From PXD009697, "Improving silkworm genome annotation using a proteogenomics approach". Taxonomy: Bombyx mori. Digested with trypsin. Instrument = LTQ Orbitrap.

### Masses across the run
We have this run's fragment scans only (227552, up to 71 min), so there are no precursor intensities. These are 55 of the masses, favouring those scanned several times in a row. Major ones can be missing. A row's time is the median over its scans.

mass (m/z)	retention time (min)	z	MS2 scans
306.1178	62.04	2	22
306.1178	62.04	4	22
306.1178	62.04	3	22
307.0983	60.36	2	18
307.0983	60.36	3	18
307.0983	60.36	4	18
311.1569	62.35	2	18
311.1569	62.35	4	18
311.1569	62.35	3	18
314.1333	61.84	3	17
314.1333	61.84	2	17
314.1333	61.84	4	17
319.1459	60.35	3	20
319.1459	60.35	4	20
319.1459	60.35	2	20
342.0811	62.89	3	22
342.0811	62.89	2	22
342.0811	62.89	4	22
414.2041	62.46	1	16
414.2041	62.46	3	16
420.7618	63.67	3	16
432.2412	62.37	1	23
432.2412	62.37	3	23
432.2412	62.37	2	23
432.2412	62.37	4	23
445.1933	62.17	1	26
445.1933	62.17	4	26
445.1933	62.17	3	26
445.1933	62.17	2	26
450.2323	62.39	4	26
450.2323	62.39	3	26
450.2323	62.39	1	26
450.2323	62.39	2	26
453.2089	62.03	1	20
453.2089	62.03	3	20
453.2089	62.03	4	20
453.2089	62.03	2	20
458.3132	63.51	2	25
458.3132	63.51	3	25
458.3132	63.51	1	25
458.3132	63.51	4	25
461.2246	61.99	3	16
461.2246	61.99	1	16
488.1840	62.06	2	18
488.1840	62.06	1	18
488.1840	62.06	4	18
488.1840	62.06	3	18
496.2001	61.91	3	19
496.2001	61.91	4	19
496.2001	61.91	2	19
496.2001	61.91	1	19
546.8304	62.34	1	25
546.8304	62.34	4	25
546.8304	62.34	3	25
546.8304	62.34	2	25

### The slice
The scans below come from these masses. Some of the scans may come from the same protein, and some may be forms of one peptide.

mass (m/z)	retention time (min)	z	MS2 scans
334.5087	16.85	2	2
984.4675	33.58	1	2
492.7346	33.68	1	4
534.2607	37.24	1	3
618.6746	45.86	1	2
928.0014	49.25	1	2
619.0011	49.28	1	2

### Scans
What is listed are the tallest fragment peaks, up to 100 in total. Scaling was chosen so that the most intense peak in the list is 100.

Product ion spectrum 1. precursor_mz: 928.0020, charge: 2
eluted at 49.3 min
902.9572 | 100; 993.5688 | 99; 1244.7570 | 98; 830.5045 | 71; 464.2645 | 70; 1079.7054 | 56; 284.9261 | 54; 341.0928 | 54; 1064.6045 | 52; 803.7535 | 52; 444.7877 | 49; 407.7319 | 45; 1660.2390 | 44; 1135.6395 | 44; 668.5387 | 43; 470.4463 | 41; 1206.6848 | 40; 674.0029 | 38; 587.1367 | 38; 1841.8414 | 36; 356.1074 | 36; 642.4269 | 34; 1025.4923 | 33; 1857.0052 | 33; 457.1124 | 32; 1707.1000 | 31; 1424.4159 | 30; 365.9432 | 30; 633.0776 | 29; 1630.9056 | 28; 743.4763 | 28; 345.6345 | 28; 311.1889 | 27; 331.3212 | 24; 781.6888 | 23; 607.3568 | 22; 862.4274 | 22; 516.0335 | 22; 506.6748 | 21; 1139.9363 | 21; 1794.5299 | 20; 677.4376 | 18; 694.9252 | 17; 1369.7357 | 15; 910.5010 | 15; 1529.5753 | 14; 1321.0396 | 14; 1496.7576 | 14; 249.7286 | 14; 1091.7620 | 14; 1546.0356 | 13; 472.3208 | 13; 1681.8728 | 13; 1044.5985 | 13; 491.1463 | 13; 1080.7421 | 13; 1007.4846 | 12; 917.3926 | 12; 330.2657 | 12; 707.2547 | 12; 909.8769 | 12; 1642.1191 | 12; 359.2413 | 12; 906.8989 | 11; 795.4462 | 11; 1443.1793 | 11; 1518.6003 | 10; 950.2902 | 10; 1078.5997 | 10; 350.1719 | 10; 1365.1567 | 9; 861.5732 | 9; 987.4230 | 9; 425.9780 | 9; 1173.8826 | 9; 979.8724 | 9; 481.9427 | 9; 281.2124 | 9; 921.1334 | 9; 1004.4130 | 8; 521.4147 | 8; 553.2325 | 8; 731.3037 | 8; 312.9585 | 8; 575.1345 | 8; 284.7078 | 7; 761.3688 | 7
Proposed peptide: VGLTN[+0.9840]YAAAYSTGLLLAR
Est. probability: 0.90
Protein: Large ribosomal subunit protein uL18 (RpL5, O76190)
Interpreted peaks:
359.2413	y3
472.3208	y4
642.4269	y6
743.4763	y7
830.5045	y8
993.5688	y9
1064.6045	y10
1135.6395	y11
1206.6848	y12
1369.7357	y13
862.4274	b9
1025.4923	b10
1496.7576	b15
1681.8728	y16-NH3
1007.4846	b10-H2O

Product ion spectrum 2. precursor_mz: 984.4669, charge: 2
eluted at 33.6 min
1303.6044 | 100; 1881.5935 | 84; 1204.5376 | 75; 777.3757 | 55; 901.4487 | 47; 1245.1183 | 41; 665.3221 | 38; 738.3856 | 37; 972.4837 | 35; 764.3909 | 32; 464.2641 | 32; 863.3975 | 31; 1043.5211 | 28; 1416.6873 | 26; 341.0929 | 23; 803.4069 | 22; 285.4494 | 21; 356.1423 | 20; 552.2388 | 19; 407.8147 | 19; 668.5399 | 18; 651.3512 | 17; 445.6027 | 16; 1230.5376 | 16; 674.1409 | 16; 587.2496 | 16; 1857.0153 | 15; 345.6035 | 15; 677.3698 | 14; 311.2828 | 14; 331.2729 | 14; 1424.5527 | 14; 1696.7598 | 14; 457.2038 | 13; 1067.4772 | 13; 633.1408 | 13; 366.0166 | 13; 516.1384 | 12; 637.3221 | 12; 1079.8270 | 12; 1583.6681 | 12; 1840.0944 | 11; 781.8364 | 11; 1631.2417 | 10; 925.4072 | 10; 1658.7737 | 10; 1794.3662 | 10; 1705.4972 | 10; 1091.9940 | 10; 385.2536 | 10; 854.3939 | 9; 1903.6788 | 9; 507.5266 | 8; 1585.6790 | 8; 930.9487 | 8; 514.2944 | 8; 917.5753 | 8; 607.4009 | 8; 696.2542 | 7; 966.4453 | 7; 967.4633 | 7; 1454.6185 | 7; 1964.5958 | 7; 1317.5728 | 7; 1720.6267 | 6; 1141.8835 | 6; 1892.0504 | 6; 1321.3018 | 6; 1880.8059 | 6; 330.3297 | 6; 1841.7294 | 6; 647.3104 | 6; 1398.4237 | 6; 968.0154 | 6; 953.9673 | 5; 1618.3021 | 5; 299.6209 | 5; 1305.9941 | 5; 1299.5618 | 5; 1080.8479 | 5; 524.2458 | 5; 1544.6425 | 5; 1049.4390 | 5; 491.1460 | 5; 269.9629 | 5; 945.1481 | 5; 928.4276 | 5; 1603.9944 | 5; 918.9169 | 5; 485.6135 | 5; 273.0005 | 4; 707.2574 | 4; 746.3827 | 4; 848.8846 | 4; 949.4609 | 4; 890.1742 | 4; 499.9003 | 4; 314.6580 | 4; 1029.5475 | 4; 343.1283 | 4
Proposed peptide: IEGDHIVC[+58.0055]AAYSHELPR
Est. probability: 0.90
Protein: Large ribosomal subunit protein uL18 (RpL5, O76190)
Interpreted peaks:
385.2536	y3
514.2944	y4
651.3512	y5
738.3856	y6
901.4487	y7
972.4837	y8
1043.5211	y9
1204.5376	y10
1303.6044	y11
1416.6873	y12
777.3757	y13++
863.3975	y15++
552.2388	b5
665.3221	b6
764.3909	b7
925.4072	b8
1067.4772	b10
1230.5376	b11
1317.5728	b12
1454.6185	b13
1583.6681	b14
1696.7598	b15
848.8846	b15++
854.3939	y15-H2O++
918.9169	y16-H2O++
647.3104	b6-H2O
746.3827	b7-H2O
1299.5618	b12-H2O
524.2458	a5

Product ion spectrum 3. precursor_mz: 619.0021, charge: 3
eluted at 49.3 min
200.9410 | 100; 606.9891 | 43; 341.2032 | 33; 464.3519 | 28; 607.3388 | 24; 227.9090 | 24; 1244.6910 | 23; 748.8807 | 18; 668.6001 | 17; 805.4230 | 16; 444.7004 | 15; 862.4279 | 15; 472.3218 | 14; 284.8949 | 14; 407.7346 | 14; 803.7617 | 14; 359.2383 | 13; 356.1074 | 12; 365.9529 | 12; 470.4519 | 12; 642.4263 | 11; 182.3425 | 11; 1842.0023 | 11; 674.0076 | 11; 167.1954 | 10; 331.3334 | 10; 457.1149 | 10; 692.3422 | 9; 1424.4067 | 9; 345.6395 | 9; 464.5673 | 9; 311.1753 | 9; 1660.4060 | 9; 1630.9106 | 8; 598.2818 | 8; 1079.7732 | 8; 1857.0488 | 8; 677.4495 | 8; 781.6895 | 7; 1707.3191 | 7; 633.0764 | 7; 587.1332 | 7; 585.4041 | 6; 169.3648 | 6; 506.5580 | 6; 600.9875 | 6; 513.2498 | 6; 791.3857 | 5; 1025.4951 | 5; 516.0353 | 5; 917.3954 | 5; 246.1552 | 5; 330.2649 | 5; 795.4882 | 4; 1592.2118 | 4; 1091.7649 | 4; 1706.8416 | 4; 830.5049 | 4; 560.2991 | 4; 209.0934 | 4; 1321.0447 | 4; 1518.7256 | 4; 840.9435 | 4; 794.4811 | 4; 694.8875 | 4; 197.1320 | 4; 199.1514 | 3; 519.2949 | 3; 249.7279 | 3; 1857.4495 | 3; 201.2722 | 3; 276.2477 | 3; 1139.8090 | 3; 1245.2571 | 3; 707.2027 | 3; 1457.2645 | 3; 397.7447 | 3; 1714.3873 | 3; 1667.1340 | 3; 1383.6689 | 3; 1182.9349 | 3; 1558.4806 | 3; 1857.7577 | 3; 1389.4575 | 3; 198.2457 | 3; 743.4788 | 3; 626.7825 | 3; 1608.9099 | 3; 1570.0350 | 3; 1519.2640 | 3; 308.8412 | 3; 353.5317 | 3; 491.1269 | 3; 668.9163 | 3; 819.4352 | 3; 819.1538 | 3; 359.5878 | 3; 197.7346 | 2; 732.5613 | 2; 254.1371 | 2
The same neutral mass as scan 1, in a different charge state and at about the same time. Shared peaks include that scan's b9, b10, y3, y4, y6, y7 and y8.
Proposed peptide: VGLTN[+0.9840]YAAAYSTGLLLAR
Est. probability: 0.80
Protein: Large ribosomal subunit protein uL18 (RpL5, O76190), if the peptide is right
Interpreted peaks:
246.1552	y2
359.2383	y3
472.3218	y4
585.4041	y5
642.4263	y6
743.4788	y7
830.5049	y8
791.3857	b8
862.4279	b9
1025.4951	b10
1383.6689	b14
840.9435	y16-H2O++

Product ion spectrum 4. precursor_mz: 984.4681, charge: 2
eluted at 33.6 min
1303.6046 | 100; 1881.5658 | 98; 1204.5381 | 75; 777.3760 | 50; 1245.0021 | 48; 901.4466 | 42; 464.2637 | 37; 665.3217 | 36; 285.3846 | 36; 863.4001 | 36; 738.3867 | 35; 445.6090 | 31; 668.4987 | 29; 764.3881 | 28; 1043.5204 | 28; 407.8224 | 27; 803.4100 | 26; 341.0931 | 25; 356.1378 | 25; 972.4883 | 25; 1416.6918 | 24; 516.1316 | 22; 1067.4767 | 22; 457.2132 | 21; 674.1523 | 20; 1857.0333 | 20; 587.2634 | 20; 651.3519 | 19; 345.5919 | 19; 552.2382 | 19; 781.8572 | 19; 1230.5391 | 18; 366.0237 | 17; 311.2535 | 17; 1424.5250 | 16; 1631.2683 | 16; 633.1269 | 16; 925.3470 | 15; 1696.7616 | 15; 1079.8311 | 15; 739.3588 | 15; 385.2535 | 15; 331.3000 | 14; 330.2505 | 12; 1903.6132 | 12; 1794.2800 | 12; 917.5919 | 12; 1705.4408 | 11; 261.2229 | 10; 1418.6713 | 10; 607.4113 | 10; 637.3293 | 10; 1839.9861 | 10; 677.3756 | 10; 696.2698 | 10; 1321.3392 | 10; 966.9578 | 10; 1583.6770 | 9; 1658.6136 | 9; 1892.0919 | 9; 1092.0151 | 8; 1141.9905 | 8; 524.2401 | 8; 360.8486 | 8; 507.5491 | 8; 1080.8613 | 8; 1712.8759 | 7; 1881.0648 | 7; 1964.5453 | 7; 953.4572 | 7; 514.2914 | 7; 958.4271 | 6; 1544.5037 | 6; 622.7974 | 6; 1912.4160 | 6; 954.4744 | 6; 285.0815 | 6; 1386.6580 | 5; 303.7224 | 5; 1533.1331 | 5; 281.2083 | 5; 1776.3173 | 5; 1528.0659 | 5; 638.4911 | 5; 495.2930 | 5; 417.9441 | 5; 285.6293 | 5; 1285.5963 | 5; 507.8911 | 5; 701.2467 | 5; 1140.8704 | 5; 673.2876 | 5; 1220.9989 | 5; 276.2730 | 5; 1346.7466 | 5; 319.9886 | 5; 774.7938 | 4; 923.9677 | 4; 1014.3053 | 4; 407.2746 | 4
Same precursor as scan 2 and at about the same time. The peaks in common include scan 2's y7, y8, y9, y10, y11, y12, y13++ and y15++.
Proposed peptide: IEGDHIVC[+58.0055]AAYSHELPR
Est. probability: 0.90
Protein: Large ribosomal subunit protein uL18 (RpL5, O76190)
Interpreted peaks:
385.2535	y3
514.2914	y4
651.3519	y5
738.3867	y6
901.4466	y7
972.4883	y8
1043.5204	y9
1204.5381	y10
1303.6046	y11
1416.6918	y12
777.3760	y13++
863.4001	y15++
552.2382	b5
665.3217	b6
764.3881	b7
1067.4767	b10
1230.5391	b11
1583.6770	b14
1696.7616	b15
954.4744	y8-H2O
1285.5963	y11-H2O
524.2401	a5
637.3293	a6

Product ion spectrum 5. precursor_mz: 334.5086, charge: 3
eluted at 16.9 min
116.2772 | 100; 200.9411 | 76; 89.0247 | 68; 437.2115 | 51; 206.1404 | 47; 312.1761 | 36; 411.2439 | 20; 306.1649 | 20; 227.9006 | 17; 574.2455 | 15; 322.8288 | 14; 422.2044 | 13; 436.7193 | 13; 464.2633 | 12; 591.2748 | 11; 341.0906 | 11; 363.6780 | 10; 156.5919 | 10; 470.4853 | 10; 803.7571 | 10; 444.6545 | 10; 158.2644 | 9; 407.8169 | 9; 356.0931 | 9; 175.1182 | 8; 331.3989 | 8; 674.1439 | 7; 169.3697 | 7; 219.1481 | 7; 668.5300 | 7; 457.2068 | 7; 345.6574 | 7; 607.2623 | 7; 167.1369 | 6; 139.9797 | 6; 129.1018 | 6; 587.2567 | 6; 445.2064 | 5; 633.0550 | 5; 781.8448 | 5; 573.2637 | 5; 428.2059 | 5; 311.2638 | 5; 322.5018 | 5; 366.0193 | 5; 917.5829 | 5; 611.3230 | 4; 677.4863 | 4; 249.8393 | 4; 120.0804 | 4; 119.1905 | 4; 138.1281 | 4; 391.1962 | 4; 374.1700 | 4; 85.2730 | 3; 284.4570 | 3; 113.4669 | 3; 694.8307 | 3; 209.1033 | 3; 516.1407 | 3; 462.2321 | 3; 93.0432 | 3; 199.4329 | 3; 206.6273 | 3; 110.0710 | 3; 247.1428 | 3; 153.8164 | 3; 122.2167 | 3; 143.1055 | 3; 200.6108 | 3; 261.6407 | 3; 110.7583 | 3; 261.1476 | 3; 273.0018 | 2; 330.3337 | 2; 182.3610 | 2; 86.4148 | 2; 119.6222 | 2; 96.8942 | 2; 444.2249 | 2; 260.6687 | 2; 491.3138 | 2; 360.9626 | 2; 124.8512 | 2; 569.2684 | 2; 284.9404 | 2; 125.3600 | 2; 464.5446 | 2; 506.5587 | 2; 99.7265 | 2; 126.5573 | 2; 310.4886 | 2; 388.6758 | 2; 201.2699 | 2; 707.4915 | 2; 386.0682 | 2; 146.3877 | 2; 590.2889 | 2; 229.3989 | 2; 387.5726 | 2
Proposed peptide: KFN[+0.9840]AEVHR
Est. probability: 0.99
Protein: Large ribosomal subunit protein uL18 (RpL5, O76190)
Interpreted peaks:
175.1182	y1
312.1761	y2
156.5919	y2++
411.2439	y3
611.3230	y5
306.1649	y5++
363.6780	y6++
437.2115	y7++
391.1962	b3
462.2321	b4
591.2748	b5
261.6407	y4-H2O++
428.2059	y7-H2O++
374.1700	b3-NH3
444.2249	b4-H2O
445.2064	b4-NH3
573.2637	b5-H2O
574.2455	b5-NH3
110.0710	imm(H)
120.0804	imm(F)

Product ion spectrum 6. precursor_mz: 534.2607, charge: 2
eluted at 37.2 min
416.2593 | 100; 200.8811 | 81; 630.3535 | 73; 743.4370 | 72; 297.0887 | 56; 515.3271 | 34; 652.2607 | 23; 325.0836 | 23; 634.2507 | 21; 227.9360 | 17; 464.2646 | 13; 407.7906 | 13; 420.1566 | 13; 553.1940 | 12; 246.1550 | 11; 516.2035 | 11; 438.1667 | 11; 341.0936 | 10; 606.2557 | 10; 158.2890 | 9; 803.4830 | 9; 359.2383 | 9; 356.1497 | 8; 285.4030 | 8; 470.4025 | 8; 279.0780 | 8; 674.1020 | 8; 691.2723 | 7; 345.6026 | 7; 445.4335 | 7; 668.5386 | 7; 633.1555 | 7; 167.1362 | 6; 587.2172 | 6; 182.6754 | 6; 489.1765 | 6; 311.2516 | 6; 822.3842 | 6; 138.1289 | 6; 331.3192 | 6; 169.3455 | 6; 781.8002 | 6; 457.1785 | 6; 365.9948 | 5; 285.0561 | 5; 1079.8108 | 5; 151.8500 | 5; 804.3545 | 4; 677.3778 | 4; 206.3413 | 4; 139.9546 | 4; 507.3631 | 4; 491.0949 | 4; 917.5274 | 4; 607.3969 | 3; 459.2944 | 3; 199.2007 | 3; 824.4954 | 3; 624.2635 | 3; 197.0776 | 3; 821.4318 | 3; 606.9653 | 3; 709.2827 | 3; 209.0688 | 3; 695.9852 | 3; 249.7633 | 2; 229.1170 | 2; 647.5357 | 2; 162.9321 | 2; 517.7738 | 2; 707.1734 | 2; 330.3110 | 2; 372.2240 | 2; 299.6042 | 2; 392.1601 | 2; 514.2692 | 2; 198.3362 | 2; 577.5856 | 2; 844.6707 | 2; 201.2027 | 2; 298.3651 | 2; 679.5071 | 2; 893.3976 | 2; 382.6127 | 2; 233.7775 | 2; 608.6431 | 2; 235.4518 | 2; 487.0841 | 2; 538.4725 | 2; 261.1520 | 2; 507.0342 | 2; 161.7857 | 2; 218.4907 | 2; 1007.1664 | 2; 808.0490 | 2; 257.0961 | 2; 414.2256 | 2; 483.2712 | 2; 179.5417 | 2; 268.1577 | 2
Proposed peptide: C[+58.0055]YLDVGLAR
Est. probability: 0.90
Protein: Large ribosomal subunit protein uL18 (RpL5, O76190)
Interpreted peaks:
246.1550	y2
359.2383	y3
416.2593	y4
515.3271	y5
630.3535	y6
743.4370	y7
372.2240	y7++
325.0836	b2
438.1667	b3
553.1940	b4
652.2607	b5
709.2827	b6
893.3976	b8
420.1566	b3-H2O
634.2507	b5-H2O
691.2723	b6-H2O
804.3545	b7-H2O
297.0887	a2
624.2635	a5
229.1170	internal LD

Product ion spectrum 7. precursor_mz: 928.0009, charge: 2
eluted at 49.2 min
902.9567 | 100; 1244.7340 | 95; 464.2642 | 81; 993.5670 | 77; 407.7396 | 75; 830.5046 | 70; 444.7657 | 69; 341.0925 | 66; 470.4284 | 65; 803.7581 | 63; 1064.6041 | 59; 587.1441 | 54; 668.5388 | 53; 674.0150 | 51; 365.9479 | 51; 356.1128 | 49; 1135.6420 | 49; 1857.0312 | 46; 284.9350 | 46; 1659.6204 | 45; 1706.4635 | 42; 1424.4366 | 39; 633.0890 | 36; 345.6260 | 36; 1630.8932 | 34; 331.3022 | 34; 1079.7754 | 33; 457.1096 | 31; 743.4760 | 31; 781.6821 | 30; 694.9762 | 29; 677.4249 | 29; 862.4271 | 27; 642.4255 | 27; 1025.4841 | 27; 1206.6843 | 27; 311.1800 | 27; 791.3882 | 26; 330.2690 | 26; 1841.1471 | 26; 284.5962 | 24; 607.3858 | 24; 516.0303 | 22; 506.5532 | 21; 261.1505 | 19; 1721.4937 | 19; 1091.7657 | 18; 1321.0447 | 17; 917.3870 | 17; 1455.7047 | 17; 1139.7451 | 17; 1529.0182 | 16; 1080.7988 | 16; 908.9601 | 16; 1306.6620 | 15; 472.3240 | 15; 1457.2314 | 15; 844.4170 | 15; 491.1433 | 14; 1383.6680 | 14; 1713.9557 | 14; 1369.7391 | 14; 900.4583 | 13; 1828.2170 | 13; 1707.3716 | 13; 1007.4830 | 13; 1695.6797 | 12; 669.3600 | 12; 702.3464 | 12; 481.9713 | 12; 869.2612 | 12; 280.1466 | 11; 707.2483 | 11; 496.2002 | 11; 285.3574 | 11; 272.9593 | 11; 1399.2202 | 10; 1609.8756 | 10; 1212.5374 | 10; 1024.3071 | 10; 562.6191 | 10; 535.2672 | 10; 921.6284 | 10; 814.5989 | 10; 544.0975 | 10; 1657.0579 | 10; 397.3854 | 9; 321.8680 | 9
Same precursor as scan 1 and at about the same time. Recurring here: scan 1's y6, y7, y8, y9, y10, y11, y12 and y13.
Proposed peptide: VGLTN[+0.9840]YAAAYSTGLLLAR
Est. probability: 0.95
Protein: Large ribosomal subunit protein uL18 (RpL5, O76190)
Interpreted peaks:
472.3240	y4
642.4255	y6
743.4760	y7
830.5046	y8
993.5670	y9
1064.6041	y10
1135.6420	y11
1206.6843	y12
1369.7391	y13
791.3882	b8
862.4271	b9
1025.4841	b10
1383.6680	b14
702.3464	b7-H2O
844.4170	b9-H2O
1007.4830	b10-H2O

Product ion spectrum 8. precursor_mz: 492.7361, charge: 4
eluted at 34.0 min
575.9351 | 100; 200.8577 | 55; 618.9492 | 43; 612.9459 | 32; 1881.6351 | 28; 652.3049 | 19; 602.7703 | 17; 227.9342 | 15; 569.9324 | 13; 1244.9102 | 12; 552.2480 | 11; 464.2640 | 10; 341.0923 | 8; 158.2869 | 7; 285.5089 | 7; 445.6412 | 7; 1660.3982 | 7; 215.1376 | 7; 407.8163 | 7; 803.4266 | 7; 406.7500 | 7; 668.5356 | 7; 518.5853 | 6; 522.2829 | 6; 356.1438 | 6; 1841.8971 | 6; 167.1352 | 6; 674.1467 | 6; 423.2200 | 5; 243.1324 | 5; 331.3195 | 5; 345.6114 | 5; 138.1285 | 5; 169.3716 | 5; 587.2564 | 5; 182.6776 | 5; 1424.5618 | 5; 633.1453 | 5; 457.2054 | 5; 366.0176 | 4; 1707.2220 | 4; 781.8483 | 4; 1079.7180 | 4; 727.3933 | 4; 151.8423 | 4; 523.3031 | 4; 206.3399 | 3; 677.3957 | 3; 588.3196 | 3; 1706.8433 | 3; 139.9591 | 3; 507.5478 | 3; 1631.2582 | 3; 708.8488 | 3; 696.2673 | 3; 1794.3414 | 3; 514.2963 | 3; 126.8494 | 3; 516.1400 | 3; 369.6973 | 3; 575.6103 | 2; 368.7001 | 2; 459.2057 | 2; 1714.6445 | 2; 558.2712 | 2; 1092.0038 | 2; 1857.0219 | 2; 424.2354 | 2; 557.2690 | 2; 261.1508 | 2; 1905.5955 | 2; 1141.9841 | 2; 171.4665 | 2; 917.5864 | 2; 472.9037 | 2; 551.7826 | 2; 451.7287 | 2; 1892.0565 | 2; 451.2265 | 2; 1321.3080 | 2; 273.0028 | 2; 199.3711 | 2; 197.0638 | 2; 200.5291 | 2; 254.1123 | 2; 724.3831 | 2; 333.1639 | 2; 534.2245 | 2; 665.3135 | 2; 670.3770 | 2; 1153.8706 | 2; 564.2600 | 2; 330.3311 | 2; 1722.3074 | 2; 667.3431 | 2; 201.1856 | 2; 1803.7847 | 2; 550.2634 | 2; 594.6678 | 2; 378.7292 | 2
Proposed peptide: IEGDHIVC[+58.0055]AAYSHELPR
Est. probability: 0.90
Protein: Large ribosomal subunit protein uL18 (RpL5, O76190)
Interpreted peaks:
514.2963	y4
369.6973	y6++
451.2265	y7++
602.7703	y10++
652.3049	y11++
708.8488	y12++
472.9037	y12+++
518.5853	y13+++
575.9351	y15+++
618.9492	y16+++
243.1324	b2
333.1639	b6++
534.2245	b5-H2O
215.1376	a2
451.7287	y7++ iso1

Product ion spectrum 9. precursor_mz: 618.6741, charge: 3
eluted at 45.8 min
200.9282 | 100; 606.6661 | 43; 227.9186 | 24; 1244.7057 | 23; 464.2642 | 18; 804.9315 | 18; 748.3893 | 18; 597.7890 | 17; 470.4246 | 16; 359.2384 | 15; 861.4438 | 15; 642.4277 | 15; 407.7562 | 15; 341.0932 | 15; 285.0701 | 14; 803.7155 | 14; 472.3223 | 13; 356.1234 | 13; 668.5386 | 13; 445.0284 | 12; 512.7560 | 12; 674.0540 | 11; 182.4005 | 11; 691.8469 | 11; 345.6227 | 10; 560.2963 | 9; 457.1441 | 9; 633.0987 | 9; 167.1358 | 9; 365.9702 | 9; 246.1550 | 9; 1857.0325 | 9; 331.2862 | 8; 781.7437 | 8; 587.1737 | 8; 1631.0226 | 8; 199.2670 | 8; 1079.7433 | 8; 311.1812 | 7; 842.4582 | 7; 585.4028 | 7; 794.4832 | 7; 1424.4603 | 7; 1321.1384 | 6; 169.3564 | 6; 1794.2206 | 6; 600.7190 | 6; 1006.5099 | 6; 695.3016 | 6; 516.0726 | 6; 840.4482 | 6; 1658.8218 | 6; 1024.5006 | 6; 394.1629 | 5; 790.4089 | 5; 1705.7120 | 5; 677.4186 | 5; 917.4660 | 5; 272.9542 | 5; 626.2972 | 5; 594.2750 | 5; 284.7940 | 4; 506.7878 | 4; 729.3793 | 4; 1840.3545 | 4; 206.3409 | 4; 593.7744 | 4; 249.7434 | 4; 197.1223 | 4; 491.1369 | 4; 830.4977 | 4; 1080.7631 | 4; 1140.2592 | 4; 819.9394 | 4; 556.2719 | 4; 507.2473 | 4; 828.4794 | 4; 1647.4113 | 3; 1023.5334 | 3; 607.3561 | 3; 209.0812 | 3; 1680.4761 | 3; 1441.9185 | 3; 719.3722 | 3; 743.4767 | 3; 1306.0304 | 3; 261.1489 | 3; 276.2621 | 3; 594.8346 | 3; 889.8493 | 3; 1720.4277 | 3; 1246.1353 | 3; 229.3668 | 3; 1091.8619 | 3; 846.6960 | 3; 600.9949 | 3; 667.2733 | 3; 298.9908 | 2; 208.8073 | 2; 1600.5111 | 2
Compared with scan 7, the neutral mass is about 0.99 Da lighter. Shared peaks include scan 7's y4, y6, y7 and y8. Moved by the same mass: scan 7's b8 to 790.4089, b9 to 861.4438, b10 to 1024.5006.
Proposed peptide: VGLTNYAAAYSTGLLLAR
Est. probability: 0.90
Protein: Large ribosomal subunit protein uL18 (RpL5, O76190)
Interpreted peaks:
246.1550	y2
359.2384	y3
472.3223	y4
585.4028	y5
642.4277	y6
743.4767	y7
830.4977	y8
719.3722	b7
790.4089	b8
861.4438	b9
1024.5006	b10
594.8346	y12-H2O++
840.4482	y16-H2O++
1006.5099	b10-H2O

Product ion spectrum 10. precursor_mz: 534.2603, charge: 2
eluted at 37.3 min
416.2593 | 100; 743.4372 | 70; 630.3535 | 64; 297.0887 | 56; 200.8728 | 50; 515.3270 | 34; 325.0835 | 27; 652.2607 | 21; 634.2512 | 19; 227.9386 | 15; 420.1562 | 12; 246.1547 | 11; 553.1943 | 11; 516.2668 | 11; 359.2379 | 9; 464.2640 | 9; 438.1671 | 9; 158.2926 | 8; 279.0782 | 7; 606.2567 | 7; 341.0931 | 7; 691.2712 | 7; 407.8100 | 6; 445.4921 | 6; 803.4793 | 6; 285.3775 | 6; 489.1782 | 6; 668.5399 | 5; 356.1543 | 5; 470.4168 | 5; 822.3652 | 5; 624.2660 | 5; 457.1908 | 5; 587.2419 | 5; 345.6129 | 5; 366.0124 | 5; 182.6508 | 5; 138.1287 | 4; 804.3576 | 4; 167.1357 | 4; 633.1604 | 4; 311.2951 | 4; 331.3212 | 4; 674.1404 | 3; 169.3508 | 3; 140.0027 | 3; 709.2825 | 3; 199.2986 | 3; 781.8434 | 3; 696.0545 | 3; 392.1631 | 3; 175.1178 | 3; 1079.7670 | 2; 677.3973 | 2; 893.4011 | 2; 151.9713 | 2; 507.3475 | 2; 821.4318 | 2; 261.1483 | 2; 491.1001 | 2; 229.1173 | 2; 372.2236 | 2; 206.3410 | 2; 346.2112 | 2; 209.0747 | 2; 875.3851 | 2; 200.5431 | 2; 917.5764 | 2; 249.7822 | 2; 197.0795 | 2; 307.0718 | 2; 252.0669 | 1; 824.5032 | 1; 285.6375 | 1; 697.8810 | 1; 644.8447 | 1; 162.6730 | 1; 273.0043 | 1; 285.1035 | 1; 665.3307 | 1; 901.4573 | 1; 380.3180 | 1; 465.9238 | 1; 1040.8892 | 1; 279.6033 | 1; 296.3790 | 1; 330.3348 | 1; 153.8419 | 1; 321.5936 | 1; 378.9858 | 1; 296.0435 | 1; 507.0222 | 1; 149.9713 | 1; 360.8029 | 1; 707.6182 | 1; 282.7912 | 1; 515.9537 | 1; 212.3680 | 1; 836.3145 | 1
The same precursor as scan 6 and at about the same time. The peaks in common include that scan's b8, y2, y3, y4, y5, y6, y7 and y7++.
Proposed peptide: C[+58.0055]YLDVGLAR
Est. probability: 0.90
Protein: Large ribosomal subunit protein uL18 (RpL5, O76190)
Interpreted peaks:
175.1178	y1
246.1547	y2
359.2379	y3
416.2593	y4
515.3270	y5
630.3535	y6
743.4372	y7
372.2236	y7++
325.0835	b2
438.1671	b3
553.1943	b4
652.2607	b5
709.2825	b6
822.3652	b7
893.4011	b8
307.0718	b2-H2O
420.1562	b3-H2O
634.2512	b5-H2O
691.2712	b6-H2O
804.3576	b7-H2O
875.3851	b8-H2O
297.0887	a2
624.2660	a5
229.1173	internal LD

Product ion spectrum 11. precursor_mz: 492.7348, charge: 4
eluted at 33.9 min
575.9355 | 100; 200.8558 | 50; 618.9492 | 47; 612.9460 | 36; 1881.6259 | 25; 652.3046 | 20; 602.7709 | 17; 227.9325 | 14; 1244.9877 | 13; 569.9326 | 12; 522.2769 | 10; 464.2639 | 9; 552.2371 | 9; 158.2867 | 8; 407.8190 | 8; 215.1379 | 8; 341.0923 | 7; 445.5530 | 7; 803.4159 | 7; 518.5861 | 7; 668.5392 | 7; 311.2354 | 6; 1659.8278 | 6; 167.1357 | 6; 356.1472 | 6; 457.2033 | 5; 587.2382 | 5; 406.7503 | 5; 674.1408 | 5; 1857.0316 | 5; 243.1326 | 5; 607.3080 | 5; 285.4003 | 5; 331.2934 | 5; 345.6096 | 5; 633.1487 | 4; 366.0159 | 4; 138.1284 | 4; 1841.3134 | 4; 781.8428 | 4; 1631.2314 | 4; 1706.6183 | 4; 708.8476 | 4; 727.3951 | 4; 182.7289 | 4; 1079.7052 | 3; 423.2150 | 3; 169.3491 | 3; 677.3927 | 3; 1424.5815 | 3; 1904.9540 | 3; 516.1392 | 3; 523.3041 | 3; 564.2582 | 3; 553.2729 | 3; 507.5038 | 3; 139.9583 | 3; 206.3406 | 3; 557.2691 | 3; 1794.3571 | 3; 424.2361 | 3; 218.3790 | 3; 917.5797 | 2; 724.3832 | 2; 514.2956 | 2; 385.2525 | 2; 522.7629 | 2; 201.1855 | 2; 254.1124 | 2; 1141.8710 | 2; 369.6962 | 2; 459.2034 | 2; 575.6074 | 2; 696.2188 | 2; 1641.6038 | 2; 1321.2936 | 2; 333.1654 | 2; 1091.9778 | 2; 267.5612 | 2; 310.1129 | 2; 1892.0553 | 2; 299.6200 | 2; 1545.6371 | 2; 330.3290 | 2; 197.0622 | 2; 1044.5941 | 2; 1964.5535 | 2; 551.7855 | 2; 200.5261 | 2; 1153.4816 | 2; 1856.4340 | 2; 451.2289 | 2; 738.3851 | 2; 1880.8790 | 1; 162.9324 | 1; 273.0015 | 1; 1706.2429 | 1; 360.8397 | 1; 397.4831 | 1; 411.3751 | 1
The same precursor as scan 8 and at about the same time. Recurring here: scan 8's y6++, y7++, y10++, y11++, y12++, y13+++, y15+++ and y16+++.
Proposed peptide: IEGDHIVC[+58.0055]AAYSHELPR
Est. probability: 0.90
Protein: Large ribosomal subunit protein uL18 (RpL5, O76190)
Interpreted peaks:
385.2525	y3
514.2956	y4
738.3851	y6
369.6962	y6++
451.2289	y7++
602.7709	y10++
652.3046	y11++
708.8476	y12++
518.5861	y13+++
575.9355	y15+++
618.9492	y16+++
243.1326	b2
552.2371	b5
333.1654	b6++
215.1379	a2
310.1129	internal GDH

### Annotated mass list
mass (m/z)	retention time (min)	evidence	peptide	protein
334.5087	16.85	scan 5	KFN[+0.9840]AEVHR	RpL5
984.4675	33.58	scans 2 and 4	IEGDHIVC[+58.0055]AAYSHELPR	RpL5
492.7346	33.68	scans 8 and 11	IEGDHIVC[+58.0055]AAYSHELPR	RpL5
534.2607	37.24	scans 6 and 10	C[+58.0055]YLDVGLAR	RpL5
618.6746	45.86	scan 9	VGLTNYAAAYSTGLLLAR	RpL5
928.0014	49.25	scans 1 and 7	VGLTN[+0.9840]YAAAYSTGLLLAR	RpL5
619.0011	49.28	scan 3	VGLTN[+0.9840]YAAAYSTGLLLAR (uncertain)	RpL5, if the peptide is right

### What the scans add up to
- Scans 1, 2, 4, 5, 6, 7, 8, 9, 10 and 11: 4 peptides of Large ribosomal subunit protein uL18 (RpL5, O76190). These scans cover residues 69-85, 90-107, 144-152 and 189-196 of its 299 residues. Scan 3 may belong here too.